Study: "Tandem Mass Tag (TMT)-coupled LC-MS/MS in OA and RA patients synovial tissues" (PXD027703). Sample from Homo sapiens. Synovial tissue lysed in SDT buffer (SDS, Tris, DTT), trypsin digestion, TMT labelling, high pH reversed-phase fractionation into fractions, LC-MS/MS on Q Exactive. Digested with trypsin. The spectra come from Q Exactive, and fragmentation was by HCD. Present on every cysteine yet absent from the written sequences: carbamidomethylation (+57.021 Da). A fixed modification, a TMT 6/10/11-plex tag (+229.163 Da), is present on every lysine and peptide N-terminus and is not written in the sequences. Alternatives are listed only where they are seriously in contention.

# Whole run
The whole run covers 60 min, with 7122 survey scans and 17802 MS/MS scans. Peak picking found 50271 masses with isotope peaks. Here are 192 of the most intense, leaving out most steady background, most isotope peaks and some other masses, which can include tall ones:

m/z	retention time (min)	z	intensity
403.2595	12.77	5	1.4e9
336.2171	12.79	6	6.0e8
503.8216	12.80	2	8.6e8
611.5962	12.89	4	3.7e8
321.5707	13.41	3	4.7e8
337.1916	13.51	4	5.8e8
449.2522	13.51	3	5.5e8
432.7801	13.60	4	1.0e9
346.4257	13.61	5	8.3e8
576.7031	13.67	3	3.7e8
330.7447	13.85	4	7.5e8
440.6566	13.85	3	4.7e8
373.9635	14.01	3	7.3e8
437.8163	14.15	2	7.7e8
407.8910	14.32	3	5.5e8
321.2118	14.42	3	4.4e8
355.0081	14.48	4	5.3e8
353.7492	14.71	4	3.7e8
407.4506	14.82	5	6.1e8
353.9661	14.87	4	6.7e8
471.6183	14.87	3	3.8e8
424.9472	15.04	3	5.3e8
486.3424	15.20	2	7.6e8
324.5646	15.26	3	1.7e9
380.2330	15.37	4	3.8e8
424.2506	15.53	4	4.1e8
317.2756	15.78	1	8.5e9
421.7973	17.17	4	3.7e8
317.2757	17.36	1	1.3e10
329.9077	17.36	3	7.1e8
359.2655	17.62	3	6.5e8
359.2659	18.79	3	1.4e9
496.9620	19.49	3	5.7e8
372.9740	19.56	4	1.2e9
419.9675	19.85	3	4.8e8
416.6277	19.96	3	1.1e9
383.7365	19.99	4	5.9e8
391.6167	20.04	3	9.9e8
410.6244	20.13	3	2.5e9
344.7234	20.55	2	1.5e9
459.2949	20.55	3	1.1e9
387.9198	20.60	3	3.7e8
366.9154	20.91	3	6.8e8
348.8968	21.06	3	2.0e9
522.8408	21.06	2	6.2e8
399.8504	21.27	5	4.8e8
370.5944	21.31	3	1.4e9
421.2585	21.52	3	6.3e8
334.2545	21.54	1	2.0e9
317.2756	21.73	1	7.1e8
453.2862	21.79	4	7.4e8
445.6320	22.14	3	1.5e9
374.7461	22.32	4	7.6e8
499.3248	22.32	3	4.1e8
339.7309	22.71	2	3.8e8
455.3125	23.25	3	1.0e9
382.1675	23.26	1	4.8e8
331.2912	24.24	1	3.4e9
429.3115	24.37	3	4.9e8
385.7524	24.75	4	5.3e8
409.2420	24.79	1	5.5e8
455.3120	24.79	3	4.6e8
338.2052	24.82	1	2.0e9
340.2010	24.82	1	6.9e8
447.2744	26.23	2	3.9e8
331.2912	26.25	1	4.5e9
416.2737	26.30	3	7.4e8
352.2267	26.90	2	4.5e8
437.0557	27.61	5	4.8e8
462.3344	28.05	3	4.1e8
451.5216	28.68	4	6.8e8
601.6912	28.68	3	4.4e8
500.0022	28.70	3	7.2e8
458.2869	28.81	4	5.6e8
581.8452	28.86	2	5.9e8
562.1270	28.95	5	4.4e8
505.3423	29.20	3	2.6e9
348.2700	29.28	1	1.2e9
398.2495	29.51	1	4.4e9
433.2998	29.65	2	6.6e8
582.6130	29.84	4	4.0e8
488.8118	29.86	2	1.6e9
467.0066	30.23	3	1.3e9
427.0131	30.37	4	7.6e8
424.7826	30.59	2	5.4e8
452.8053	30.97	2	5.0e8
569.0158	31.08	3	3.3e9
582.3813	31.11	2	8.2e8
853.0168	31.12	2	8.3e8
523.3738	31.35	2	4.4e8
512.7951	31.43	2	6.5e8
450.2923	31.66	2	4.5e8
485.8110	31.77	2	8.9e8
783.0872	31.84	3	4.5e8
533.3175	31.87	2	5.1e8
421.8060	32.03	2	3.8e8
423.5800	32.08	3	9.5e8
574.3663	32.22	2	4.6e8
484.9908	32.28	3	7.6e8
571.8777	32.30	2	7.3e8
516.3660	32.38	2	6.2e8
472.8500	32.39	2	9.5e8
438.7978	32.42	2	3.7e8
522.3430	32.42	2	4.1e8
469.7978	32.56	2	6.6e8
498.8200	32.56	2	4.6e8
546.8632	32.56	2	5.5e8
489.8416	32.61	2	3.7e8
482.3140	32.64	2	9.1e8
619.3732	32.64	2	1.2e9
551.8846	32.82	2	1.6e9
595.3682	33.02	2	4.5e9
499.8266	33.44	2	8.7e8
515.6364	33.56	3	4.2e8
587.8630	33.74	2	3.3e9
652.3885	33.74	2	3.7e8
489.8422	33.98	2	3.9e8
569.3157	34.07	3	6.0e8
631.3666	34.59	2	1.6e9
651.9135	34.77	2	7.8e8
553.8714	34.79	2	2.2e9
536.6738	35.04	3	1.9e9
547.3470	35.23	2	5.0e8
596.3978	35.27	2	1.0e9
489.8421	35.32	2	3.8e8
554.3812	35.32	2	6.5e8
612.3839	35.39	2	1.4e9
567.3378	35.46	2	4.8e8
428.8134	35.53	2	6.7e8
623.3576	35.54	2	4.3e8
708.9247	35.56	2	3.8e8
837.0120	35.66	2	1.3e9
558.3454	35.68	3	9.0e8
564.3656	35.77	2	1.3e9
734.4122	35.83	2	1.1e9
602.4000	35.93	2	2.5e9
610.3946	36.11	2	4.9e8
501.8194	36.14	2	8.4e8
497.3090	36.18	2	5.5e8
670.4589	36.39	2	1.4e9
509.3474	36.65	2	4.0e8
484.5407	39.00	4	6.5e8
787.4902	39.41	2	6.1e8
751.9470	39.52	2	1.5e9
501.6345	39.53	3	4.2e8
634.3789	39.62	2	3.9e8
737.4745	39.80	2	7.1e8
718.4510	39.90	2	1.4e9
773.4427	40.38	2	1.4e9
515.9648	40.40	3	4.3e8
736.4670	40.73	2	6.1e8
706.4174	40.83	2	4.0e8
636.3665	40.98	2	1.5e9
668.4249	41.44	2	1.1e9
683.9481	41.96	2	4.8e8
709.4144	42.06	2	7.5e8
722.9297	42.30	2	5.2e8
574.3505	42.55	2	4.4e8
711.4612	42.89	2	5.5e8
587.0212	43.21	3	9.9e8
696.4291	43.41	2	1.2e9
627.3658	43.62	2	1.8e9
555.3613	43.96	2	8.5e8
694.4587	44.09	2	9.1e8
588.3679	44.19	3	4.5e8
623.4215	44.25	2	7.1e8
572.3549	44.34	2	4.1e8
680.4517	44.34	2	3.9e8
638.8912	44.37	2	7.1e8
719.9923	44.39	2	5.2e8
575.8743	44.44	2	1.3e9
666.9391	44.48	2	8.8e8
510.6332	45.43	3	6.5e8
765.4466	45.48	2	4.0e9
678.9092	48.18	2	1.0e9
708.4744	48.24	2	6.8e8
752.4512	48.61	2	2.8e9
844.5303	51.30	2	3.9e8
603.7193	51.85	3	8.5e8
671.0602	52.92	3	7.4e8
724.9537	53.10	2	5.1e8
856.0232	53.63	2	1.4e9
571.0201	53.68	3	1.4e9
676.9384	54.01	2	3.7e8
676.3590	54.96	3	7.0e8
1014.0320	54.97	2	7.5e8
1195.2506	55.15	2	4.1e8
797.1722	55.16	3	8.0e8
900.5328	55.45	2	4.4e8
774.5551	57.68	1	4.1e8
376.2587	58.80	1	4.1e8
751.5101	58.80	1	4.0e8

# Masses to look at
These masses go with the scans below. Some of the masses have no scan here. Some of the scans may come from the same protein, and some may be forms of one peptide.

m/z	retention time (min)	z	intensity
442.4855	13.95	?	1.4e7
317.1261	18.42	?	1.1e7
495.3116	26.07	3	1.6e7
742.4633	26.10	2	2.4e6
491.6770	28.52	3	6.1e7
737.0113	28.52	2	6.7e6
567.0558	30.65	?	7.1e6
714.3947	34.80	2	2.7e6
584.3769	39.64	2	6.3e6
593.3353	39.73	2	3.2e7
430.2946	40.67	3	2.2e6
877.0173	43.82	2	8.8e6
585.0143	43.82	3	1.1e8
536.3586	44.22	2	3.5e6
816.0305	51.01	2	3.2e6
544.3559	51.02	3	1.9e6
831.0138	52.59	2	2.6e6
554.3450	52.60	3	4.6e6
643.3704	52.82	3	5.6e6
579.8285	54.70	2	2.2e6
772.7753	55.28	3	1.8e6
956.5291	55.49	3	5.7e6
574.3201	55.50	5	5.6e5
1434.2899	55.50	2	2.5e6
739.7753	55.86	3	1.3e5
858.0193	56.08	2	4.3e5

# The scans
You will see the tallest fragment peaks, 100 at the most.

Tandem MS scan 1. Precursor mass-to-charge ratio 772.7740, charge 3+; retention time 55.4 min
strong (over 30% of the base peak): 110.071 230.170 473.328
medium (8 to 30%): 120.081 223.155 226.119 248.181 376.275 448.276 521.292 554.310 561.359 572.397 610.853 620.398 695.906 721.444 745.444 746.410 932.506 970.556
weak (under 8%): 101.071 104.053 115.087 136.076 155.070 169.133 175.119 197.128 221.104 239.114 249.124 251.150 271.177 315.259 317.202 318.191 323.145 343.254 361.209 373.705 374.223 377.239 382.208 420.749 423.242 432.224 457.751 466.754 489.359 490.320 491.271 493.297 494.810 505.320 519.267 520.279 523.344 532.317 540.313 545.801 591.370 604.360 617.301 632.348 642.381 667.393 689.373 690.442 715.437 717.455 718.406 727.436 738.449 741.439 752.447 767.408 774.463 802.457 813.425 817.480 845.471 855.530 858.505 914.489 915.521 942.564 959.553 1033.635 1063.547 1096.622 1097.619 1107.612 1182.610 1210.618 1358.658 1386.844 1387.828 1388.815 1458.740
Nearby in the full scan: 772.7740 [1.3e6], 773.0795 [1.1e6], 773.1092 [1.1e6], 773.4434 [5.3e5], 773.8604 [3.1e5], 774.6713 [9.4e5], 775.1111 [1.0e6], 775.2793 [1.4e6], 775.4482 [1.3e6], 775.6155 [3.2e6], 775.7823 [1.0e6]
Marked peaks: 432.224 y3 +HIY; 617.301 y5 +GQ; 813.425 y7 +PV; 1096.622 y10 +LGL; 377.239 b1 +F; 448.276 b2 +A; 561.359 b3 +L; 745.444 b5 +PS; 970.556 b7 +PQ; 1107.612 b8 +H; 554.310 b8(2+); 610.853 b9(2+) +I; 667.393 b10(2+) +L; 695.906 b11(2+) +G; 752.447 b12(2+) +L; 727.436 b5-18; 545.801 b8-17(2+); 942.564 a7; 323.145 int(GQH); 382.208 int(PVGQ); 519.267 int(PVGQH); 632.348 int(PVGQHI); 101.071 imm(Q); 110.071 imm(H); 120.081 imm(F); 136.076 imm(Y); 230.170 cleaved tag; 1097.619 y10 isotope
Top candidate: FALPSPQHILGLPVGQHIY
Confidence: 0.99
Source protein: NADH-cytochrome b5 reductase 3 (CYB5R3, P00387)

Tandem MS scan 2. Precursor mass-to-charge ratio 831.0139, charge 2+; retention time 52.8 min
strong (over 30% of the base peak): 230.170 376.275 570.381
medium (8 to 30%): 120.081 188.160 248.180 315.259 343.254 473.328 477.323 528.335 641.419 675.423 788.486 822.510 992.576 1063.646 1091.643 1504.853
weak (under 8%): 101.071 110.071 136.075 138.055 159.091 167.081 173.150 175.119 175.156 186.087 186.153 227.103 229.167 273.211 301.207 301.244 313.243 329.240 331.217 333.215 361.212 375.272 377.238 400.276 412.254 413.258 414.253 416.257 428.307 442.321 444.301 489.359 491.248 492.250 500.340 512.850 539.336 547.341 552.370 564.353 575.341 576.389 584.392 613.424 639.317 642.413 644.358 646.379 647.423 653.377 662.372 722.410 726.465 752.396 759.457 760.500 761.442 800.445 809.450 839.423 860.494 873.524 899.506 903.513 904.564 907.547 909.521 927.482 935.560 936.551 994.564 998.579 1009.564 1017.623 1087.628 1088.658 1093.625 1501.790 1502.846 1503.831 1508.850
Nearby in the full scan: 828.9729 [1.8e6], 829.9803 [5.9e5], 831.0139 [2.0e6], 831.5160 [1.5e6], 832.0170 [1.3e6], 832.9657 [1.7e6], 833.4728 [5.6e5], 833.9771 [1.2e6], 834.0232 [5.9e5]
Marked peaks: 376.275 y1 +K; 473.328 y2 +P; 570.381 y3 +P; 726.465 y5 +GV; 343.254 b1 +I; 400.276 b2 +G; 528.335 b3 +Q; 641.419 b4 +L; 788.486 b5 +F; 935.560 b6 +F; 992.576 b7 +G; 1091.643 b8 +V; 552.370 y3-18; 315.259 a1; 500.340 a3; 613.424 a4; 1063.646 a8; 186.087 int(GQ); 101.071 imm(Q); 120.081 imm(F); 230.170 cleaved tag
Top candidate: IGQLFFGVPPK
Confidence: 0.99
Source protein: Golgi to ER traffic protein 4 homolog (GET4, Q7L5D6)

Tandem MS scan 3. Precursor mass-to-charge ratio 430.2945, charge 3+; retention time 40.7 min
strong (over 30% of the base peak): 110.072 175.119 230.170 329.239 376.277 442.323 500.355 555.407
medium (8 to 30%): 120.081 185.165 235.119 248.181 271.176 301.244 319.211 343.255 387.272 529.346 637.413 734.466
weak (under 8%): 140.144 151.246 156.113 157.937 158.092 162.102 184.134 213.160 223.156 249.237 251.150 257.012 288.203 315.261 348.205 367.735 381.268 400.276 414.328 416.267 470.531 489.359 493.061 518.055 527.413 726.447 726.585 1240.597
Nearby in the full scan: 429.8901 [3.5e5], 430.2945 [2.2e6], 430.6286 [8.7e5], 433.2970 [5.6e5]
Marked peaks: 175.119 y1 +R; 288.203 y2 +I; 387.272 y3 +V; 500.355 y4 +L; 637.413 y5 +H; 319.211 y5(2+); 734.466 y6 +P; 367.735 y6(2+); 329.239 b1 +V; 442.323 b2 +L; 555.407 b3 +I; 158.092 y1-17; 271.176 y2-17; 301.244 a1; 414.328 a2; 527.413 a3; 185.165 int(LV-28); 213.160 int(LV); 223.156 int(HL-28); 235.119 int(PH); 251.150 int(HL); 348.205 int(IPH); 110.072 imm(H); 230.170 cleaved tag
Top candidate: VLIPHLVIR
Confidence: 0.99
Source protein: Serine-protein kinase ATM (ATM, Q13315)

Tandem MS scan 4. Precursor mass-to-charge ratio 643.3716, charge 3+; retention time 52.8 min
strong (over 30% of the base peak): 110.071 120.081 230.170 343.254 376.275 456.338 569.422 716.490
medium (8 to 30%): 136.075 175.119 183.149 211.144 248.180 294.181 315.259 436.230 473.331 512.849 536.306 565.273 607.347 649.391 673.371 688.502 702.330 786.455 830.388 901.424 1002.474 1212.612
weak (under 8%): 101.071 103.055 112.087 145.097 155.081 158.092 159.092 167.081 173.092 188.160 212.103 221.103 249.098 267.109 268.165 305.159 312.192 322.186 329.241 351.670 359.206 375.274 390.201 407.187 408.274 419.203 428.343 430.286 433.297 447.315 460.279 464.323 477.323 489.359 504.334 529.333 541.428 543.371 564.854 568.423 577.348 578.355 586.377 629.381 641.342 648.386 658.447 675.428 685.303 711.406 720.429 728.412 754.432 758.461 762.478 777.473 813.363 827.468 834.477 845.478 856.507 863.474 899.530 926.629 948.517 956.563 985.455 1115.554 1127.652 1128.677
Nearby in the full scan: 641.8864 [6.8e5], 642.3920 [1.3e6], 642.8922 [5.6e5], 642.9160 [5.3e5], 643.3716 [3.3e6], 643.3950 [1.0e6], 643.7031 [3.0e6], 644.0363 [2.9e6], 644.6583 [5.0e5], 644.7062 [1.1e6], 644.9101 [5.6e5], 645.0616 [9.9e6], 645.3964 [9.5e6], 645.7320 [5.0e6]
Marked peaks: 175.119 y1 +R; 322.186 y2 +F; 436.230 y3 +N; 565.273 y4 +E; 702.330 y5 +H; 351.670 y5(2+); 830.388 y6 +Q; 901.424 y7 +A; 1002.474 y8 +T; 1115.554 y9 +L; 1212.612 y10 +P; 343.254 b1 +L; 456.338 b2 +L; 569.422 b3 +L; 716.490 b4 +F; 926.629 b6 +PL; 158.092 y1-17; 305.159 y2-17; 419.203 y3-17; 685.303 y5-17; 813.363 y6-17; 407.187 y6-17(2+); 985.455 y8-17; 315.259 a1; 428.343 a2; 541.428 a3; 145.097 int(TA-28); 155.081 int(TA-18); 173.092 int(TA); 183.149 int(PL-28); 211.144 int(PL); 249.098 int(HE-18); 267.109 int(HE); 294.181 int(PLT-18); 312.192 int(PLT); 101.071 imm(Q); 110.071 imm(H); 112.087 imm(R-17); 120.081 imm(F); 230.170 cleaved tag
Top candidate: LLLFPLTAQHENFR
Confidence: 0.99
Source protein: Ubiquitin carboxyl-terminal hydrolase isozyme L1 (UCHL1, P09936)

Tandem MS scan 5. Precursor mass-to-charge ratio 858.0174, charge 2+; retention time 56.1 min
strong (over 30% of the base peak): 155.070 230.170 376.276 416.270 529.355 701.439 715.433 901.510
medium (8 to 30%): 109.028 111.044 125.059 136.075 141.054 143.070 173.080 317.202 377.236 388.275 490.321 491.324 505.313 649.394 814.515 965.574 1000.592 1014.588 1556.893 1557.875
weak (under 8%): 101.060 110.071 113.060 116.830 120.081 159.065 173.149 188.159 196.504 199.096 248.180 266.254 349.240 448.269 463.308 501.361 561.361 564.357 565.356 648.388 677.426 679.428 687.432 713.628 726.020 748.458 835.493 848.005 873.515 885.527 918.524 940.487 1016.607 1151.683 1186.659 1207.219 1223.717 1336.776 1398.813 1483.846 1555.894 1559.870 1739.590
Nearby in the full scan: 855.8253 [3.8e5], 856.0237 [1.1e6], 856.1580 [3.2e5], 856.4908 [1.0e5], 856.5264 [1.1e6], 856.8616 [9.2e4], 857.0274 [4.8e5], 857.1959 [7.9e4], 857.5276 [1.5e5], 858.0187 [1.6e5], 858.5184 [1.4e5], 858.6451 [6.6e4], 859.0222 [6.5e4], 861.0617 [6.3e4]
Marked peaks: 376.276 y1 +K; 505.313 y2 +E; 701.439 y4 +PV; 814.515 y5 +L; 1000.592 y6 +W; 1186.659 y7 +W; 1398.813 y9 +VL; 317.202 b1 +S; 416.270 b2 +V; 529.355 b3 +L; 715.433 b4 +W; 901.510 b5 +W; 1014.588 b6 +L; 388.275 a2; 501.361 a3; 687.432 a4; 873.515 a5; 230.170 cleaved tag
Top candidate: SVLWWLPVEK
Confidence: 0.99
Source protein: Inactive C-alpha-formylglycine-generating enzyme 2 (SUMF2, Q8NBJ7)

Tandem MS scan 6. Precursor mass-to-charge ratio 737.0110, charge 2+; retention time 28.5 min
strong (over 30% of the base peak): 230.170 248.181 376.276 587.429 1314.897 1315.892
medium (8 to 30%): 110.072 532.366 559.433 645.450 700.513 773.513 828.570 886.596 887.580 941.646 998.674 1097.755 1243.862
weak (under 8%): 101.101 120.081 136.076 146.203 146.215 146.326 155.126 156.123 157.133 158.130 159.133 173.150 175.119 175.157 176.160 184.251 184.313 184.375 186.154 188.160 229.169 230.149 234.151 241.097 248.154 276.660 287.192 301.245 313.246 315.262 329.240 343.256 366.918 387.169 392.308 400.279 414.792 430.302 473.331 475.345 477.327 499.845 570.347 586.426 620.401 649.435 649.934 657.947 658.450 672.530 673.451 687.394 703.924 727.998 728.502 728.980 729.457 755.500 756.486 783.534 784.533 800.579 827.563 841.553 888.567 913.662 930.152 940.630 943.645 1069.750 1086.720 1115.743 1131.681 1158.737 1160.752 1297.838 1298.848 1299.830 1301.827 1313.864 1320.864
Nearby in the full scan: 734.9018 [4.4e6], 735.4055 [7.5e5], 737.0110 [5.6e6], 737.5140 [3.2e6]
Marked peaks: 376.276 y1 +K; 475.345 y2 +V; 532.366 y3 +G; 645.450 y4 +I; 773.513 y5 +Q; 886.596 y6 +L; 587.429 b1 +K; 700.513 b2 +L; 828.570 b3 +Q; 941.646 b4 +I; 998.674 b5 +G; 499.845 b5(2+); 1097.755 b6 +V; 756.486 y5-17; 559.433 a1; 800.579 a3; 913.662 a4; 1069.750 a6; 727.998 p-18(2+); 728.502 p-17(2+); 230.170 cleaved tag
Top candidate: KLQIGVK
Confidence: 0.99
Source protein: Peptidyl-prolyl cis-trans isomerase FKBP2 (FKBP2, P26885)

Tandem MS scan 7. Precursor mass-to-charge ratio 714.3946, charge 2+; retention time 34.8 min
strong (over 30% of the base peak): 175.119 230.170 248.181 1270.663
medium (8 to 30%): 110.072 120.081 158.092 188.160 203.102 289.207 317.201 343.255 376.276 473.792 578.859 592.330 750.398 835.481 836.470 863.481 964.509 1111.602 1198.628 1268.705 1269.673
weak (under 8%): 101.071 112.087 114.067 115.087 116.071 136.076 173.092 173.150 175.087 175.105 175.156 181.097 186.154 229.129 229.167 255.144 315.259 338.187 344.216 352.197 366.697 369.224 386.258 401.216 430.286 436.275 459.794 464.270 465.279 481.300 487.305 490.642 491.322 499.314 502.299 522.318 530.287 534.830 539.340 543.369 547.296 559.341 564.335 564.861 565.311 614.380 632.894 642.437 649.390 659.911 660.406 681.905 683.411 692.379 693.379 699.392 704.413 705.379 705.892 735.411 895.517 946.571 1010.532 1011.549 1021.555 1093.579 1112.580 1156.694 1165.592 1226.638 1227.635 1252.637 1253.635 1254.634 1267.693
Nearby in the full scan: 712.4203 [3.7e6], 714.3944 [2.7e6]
Marked peaks: 175.119 y1 +R; 565.311 y5; 735.411 y7 +GL; 836.470 y8 +T; 964.509 y9 +Q; 317.201 b1 +S; 464.270 b2 +F; 592.330 b3 +Q; 693.379 b4 +T; 750.398 b5 +G; 863.481 b6 +L; 1010.532 b7 +F; 1111.602 b8 +T; 158.092 y1-17; 229.129 y2-17; 401.216 y4-17; 547.296 y5-18; 1093.579 b8-18; 1165.592 b9-17; 289.207 a1; 436.275 a2; 564.335 a3; 705.379 p-18(2+); 705.892 p-17(2+); 101.071 imm(Q); 112.087 imm(R-17); 120.081 imm(F); 230.170 cleaved tag
Top candidate: SFQTGLFTAAR
Confidence: 0.99
Source protein: Vitamin K-dependent protein S (PROS1, P07225)

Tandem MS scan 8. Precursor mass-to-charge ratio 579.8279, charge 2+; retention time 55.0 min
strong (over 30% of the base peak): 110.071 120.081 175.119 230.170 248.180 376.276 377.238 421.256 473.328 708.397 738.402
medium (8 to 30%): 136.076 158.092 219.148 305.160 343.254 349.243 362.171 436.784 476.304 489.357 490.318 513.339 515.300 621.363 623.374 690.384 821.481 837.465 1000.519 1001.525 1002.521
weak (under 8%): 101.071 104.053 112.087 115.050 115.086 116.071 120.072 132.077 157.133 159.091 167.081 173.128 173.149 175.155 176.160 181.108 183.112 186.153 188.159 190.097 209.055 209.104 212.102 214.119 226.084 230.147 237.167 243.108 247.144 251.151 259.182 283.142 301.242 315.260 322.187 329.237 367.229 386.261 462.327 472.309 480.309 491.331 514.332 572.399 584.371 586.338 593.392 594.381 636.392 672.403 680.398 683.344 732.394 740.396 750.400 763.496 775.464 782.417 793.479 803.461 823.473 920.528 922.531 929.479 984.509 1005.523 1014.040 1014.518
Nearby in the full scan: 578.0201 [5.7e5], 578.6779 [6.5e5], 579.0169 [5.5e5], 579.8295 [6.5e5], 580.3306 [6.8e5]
Marked peaks: 175.119 y1 +R; 322.187 y2 +F; 421.256 y3 +V; 683.344 y5 +FD; 782.417 y6 +V; 377.238 b1 +F; 476.304 b2 +V; 623.374 b3 +F; 738.402 b4 +D; 837.465 b5 +V; 158.092 y1-17; 305.160 y2-17; 349.243 a1; 362.171 int(VFD); 112.087 imm(R-17); 120.081 imm(F); 230.170 cleaved tag
Top candidate: FVFDVFR
Confidence: 0.99
Source protein: UDP-N-acetylhexosamine pyrophosphorylase-like protein 1 (UAP1L1, Q3KQV9)

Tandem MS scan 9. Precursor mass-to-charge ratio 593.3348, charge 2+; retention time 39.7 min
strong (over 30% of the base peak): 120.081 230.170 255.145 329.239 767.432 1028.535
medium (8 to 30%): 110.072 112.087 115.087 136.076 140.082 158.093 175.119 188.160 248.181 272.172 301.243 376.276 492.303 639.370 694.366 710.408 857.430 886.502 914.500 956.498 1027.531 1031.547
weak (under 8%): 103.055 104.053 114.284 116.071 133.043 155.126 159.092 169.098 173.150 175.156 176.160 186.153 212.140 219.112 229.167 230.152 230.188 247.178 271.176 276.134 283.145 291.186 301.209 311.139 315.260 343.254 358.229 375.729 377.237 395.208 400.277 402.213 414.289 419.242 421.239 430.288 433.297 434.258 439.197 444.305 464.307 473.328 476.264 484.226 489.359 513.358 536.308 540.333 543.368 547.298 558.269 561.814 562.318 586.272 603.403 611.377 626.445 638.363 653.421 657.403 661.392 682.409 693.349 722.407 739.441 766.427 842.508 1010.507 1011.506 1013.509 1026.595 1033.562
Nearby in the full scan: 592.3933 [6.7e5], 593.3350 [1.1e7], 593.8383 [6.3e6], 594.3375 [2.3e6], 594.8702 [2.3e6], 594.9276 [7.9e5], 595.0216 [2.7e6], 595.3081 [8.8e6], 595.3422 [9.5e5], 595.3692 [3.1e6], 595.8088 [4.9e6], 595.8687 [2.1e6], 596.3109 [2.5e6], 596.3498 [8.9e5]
Marked peaks: 175.119 y1 +R; 272.172 y2 +P; 419.242 y3 +F; 476.264 y4 +G; 547.298 y5 +A; 694.366 y6 +F; 857.430 y7 +Y; 329.239 b1 +V; 492.303 b2 +Y; 639.370 b3 +F; 710.408 b4 +A; 767.432 b5 +G; 914.500 b6 +F; 158.093 y1-17; 255.145 y2-17; 402.213 y3-17; 301.243 a1; 464.307 a2; 611.377 a3; 682.409 a4; 886.502 a6; 219.112 int(FA); 276.134 int(FAG); 283.145 int(YF-28); 311.139 int(YF); 439.197 int(YFAG); 112.087 imm(R-17); 120.081 imm(F); 136.076 imm(Y); 230.170 cleaved tag
Top candidate: VYFAGFPR
Confidence: 0.99
Source protein: Vitamin K-dependent protein S (PROS1, P07225)

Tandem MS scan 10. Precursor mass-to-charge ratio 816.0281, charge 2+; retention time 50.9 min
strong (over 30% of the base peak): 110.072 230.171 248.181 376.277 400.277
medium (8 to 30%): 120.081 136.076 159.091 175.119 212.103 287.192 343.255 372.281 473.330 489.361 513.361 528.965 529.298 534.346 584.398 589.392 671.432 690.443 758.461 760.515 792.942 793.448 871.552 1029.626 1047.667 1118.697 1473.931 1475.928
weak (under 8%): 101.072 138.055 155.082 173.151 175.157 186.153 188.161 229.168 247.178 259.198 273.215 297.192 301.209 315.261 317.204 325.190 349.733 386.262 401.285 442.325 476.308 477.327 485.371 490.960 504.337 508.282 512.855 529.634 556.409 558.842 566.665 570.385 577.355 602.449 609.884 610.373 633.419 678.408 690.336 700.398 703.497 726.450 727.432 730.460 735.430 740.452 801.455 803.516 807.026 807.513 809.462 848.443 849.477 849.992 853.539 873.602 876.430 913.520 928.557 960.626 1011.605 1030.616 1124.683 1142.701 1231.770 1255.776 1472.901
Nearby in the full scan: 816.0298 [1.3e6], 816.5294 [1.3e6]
Marked peaks: 376.277 y1 +K; 489.361 y2 +L; 602.449 y3 +I; 703.497 y4 +T; 760.515 y5 +G; 873.602 y6 +I; 960.626 y7 +S; 1047.667 y8 +S; 1118.697 y9 +A; 1231.770 y10 +I; 287.192 b1 +G; 400.277 b2 +I; 513.361 b3 +I; 584.398 b4 +A; 671.432 b5 +S; 758.461 b6 +S; 871.552 b7 +I; 928.557 b8 +G; 1029.626 b9 +T; 1142.701 b10 +I; 1255.776 b11 +L; 740.452 b6-18; 853.539 b7-18; 1011.605 b9-18; 1124.683 b10-18; 259.198 a1; 372.281 a2; 485.371 a3; 807.026 p-18(2+); 807.513 p-17(2+); 230.171 cleaved tag
Top candidate: GIIASSIGTILK
Confidence: 0.99
Source protein: CTP synthase 2 (CTPS2, Q9NRF8)

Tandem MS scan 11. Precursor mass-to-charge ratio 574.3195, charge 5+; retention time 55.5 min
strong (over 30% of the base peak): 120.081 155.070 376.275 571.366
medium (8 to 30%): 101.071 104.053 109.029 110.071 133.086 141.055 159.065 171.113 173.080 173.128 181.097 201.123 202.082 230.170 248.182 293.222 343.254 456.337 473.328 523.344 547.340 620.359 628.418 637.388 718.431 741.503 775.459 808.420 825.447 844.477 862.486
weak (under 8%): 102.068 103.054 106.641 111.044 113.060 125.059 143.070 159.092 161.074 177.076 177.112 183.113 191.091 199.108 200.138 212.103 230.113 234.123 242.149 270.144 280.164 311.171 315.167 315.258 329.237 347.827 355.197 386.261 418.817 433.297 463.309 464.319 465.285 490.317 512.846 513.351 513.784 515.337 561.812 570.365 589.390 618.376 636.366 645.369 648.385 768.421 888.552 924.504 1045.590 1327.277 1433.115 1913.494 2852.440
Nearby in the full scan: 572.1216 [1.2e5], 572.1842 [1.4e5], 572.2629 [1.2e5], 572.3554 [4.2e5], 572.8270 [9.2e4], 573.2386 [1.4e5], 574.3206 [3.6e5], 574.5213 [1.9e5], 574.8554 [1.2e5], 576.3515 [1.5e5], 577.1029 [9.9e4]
Marked peaks: 376.275 y1 +K; 523.344 y2 +F; 637.388 y3 +N; 768.421 y4 +M; 825.447 y5 +G; 924.504 y6 +V; 561.812 y8(2+) +PT; 343.254 b1 +L; 456.337 b2 +L; 571.366 b3 +D; 718.431 b4 +F; 775.459 b5 +G; 862.486 b6 +S; 620.359 y3-17; 808.420 y5-17; 844.477 b6-18; 315.258 a1; 171.113 int(PT-28); 173.128 int(SL-28); 181.097 int(PT-18); 183.113 int(SL-18); 199.108 int(PT); 201.123 int(SL); 202.082 int(SN); 212.103 int(TQ-18); 230.113 int(TQ); 242.149 int(LQ); 315.167 int(LSN); 355.197 int(PTVG); 101.071 imm(Q); 104.053 imm(M); 120.081 imm(F); 230.170 cleaved tag
Top candidate: LLDFGSLSNLQVTQPTVGMNFK
Confidence: 0.99
Source protein: Small ribosomal subunit protein eS17 (RPS17, P08708)

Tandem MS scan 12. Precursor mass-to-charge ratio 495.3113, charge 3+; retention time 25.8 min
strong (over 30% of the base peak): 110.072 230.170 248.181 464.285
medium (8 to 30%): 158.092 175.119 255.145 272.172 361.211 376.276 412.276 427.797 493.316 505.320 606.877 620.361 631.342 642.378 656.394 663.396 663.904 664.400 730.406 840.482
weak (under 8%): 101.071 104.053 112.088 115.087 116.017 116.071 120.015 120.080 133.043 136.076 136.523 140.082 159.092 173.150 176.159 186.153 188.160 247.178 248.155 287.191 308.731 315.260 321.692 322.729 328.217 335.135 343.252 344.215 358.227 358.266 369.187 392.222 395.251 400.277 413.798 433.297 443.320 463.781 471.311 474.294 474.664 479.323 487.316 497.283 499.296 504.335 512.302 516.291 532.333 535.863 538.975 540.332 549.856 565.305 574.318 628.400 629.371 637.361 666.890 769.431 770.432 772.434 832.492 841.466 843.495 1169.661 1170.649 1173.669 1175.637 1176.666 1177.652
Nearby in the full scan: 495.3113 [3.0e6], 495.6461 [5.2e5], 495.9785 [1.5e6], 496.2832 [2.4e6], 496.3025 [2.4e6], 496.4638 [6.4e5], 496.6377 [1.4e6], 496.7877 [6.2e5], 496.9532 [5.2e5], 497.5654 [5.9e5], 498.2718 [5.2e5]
Marked peaks: 175.119 y1 +R; 272.172 y2 +P; 499.296 y4 +LN; 840.482 y7 +PLM; 287.191 b1 +G; 322.729 b2(2+) +K; 427.797 b4(2+) +PL; 493.316 b5(2+) +M; 549.856 b6(2+) +L; 606.877 b7(2+) +N; 158.092 y1-17; 255.145 y2-17; 369.187 y3-17; 104.053 imm(M); 112.088 imm(R-17); 230.170 cleaved tag
Top candidate: GKPLMLNPR
Confidence: 0.90
Source protein: NAD-dependent malic enzyme, mitochondrial (ME2, P23368)

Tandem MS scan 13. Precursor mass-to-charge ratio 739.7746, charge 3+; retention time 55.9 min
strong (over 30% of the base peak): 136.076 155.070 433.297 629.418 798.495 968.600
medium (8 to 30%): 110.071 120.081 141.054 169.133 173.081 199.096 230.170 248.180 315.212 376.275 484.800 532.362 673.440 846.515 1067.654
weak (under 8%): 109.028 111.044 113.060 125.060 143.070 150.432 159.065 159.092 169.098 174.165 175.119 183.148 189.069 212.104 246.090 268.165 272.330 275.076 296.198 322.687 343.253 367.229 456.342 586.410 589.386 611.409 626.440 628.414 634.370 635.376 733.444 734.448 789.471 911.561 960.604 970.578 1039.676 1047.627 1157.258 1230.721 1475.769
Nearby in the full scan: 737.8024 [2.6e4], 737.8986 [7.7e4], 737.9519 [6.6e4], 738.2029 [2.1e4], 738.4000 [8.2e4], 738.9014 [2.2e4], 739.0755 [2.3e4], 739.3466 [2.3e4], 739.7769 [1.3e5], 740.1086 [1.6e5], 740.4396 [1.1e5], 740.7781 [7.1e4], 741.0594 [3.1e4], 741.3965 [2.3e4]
Marked peaks: 376.275 y1 +K; 433.297 y2 +G; 532.362 y3 +V; 629.418 y4 +P; 315.212 y4(2+); 343.253 b1 +I; 456.342 b2 +L; 626.440 b4 +GL; 798.495 b6 +GD; 911.561 b7 +L; 968.600 b8 +G; 1067.654 b9 +V; 1230.721 b10 +Y; 611.409 y4-18; 189.069 int(GM); 246.090 int(GMG); 268.165 int(GIP); 136.076 imm(Y); 230.170 cleaved tag
Top candidate: ILGLGDLGVYGMGIPVGK
Confidence: 0.99
Source protein: NAD-dependent malic enzyme, mitochondrial (ME2, P23368)

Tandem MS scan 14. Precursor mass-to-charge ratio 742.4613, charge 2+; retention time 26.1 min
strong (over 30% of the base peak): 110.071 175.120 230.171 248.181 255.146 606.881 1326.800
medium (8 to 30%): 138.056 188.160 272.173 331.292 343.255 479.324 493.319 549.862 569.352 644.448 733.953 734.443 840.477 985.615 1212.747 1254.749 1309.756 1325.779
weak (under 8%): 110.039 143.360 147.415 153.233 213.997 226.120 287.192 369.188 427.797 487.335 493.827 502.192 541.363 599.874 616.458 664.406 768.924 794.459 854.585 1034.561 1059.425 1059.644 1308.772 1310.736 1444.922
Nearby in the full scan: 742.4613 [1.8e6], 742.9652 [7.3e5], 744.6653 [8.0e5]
The same neutral mass as scan 12, in a different charge state and at about the same time. Recurring here: that scan's b1, b4(2+), b5(2+), b6(2+), b7(2+), y1, y2 and y7.
Marked peaks: 175.120 y1 +R; 272.173 y2 +P; 840.477 y7; 287.192 b1 +G; 644.448 b2 +K; 854.585 b4 +PL; 427.797 b4(2+); 985.615 b5 +M; 493.319 b5(2+); 549.862 b6(2+) +L; 1212.747 b7 +N; 606.881 b7(2+); 255.146 y2-17; 369.188 y3-17; 616.458 a2; 733.953 p-17(2+); 230.171 cleaved tag
Top candidate: GKPLMLNPR
Confidence: 0.99
Source protein: NAD-dependent malic enzyme, mitochondrial (ME2, P23368)

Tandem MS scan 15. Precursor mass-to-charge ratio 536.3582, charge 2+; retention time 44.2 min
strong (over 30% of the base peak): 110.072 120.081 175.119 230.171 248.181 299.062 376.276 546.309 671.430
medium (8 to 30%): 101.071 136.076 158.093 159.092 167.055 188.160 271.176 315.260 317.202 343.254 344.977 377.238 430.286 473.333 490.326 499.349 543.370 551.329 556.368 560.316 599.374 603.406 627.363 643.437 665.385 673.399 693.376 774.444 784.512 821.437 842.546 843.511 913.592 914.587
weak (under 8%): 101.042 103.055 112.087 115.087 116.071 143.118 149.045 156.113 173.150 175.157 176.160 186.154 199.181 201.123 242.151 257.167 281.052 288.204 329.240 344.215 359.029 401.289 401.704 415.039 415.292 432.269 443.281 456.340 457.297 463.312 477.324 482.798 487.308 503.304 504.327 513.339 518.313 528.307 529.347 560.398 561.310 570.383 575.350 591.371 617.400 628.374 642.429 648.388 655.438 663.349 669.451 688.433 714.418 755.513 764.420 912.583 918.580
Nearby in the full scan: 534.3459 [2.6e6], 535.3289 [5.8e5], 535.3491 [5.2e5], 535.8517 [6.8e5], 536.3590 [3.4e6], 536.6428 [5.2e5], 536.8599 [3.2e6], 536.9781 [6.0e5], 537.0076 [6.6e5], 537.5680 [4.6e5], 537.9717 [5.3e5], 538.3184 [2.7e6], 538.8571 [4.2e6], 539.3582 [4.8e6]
Marked peaks: 175.119 y1 +R; 288.204 y2 +L; 401.289 y3 +I; 529.347 y4 +Q; 642.429 y5 +L; 755.513 y6 +L; 317.202 b1 +S; 430.286 b2 +L; 543.370 b3 +L; 671.430 b4 +Q; 784.512 b5 +I; 158.093 y1-17; 271.176 y2-17; 643.437 a4; 101.071 imm(Q); 112.087 imm(R-17); 230.171 cleaved tag
Top candidate: SLLQILR
Confidence: 0.99
Source protein: Low-density lipoprotein receptor-related protein 10 (LRP10, Q7Z4F1)

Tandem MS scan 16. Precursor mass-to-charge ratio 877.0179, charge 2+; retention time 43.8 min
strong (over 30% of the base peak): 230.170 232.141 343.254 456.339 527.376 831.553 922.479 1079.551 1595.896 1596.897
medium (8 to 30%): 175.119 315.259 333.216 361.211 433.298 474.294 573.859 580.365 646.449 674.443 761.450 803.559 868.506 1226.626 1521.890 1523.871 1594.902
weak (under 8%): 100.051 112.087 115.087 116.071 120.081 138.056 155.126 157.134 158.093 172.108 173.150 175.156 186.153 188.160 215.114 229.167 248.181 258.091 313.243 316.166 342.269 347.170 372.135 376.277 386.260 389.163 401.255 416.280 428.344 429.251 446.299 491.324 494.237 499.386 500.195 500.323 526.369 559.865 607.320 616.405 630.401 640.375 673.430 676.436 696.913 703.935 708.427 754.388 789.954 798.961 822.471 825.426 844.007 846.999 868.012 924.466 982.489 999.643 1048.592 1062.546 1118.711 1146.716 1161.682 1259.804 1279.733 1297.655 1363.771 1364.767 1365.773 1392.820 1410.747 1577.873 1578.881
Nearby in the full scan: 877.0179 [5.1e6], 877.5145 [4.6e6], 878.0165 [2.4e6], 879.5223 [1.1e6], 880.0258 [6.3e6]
Marked peaks: 175.119 y1 +R; 232.141 y2 +G; 347.170 y3 +D; 494.237 y4 +F; 607.320 y5 +I; 754.388 y6 +F; 825.426 y7 +A; 922.479 y8 +P; 1279.733 y9 +K; 640.375 y9(2+); 1392.820 y10 +L; 696.913 y10(2+); 361.211 b1 +M; 474.294 b2 +L; 831.553 b3 +K; 999.643 b5 +PA; 500.323 b5(2+); 1146.716 b6 +F; 573.859 b6(2+); 1259.804 b7 +I; 630.401 b7(2+); 703.935 b8(2+) +F; 1521.890 b9 +D; 761.450 b9(2+); 789.954 b10(2+) +G; 158.093 y1-17; 215.114 y2-17; 491.324 b5-18(2+); 333.216 a1; 446.299 a2; 803.559 a3; 1118.711 a6; 868.012 p-18(2+); 868.506 p-17(2+); 316.166 int(PAF); 429.251 int(PAFI); 112.087 imm(R-17); 120.081 imm(F); 230.170 cleaved tag
Top candidate: MLKPAFIFDGR
Confidence: 0.99
Source protein: UDP-glucose 6-dehydrogenase (UGDH, O60701)

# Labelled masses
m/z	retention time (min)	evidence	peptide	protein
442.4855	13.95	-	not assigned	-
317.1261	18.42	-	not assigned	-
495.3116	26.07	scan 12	GKPLMLNPR	ME2
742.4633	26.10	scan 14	GKPLMLNPR	ME2
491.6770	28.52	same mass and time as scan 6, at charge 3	KLQIGVK	FKBP2
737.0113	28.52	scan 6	KLQIGVK	FKBP2
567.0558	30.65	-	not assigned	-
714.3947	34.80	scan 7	SFQTGLFTAAR	PROS1
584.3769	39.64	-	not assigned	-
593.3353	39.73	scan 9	VYFAGFPR	PROS1
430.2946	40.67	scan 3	VLIPHLVIR	ATM
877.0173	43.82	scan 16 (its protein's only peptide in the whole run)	MLKPAFIFDGR	UGDH (rests on one peptide)
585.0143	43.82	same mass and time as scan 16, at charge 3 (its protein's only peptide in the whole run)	MLKPAFIFDGR	UGDH (rests on one peptide)
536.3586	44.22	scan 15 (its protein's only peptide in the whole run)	SLLQILR	LRP10 (rests on one peptide)
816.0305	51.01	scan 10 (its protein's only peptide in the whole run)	GIIASSIGTILK	CTPS2 (rests on one peptide)
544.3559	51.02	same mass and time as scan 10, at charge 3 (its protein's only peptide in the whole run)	GIIASSIGTILK	CTPS2 (rests on one peptide)
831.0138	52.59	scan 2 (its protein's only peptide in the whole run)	IGQLFFGVPPK	GET4 (rests on one peptide)
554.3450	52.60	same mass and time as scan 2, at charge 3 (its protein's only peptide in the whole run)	IGQLFFGVPPK	GET4 (rests on one peptide)
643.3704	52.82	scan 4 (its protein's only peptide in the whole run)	LLLFPLTAQHENFR	UCHL1 (rests on one peptide)
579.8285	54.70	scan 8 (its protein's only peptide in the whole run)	FVFDVFR	UAP1L1 (rests on one peptide)
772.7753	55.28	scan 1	FALPSPQHILGLPVGQHIY	CYB5R3
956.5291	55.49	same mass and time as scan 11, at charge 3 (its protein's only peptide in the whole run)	LLDFGSLSNLQVTQPTVGMNFK	RPS17 (rests on one peptide)
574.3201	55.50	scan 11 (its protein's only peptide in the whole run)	LLDFGSLSNLQVTQPTVGMNFK	RPS17 (rests on one peptide)
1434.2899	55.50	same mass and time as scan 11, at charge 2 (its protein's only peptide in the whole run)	LLDFGSLSNLQVTQPTVGMNFK	RPS17 (rests on one peptide)
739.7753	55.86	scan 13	ILGLGDLGVYGMGIPVGK	ME2
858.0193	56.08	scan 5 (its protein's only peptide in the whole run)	SVLWWLPVEK	SUMF2 (rests on one peptide)

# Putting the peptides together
- Scans 7 and 9: 2 peptides of Vitamin K-dependent protein S (PROS1, P07225). These scans cover residues 91-101 and 425-432 of its 676 residues.
- Scans 12, 13 and 14: 2 peptides of NAD-dependent malic enzyme, mitochondrial (ME2, P23368). These scans cover residues 25-33 and 166-183 of its 584 residues.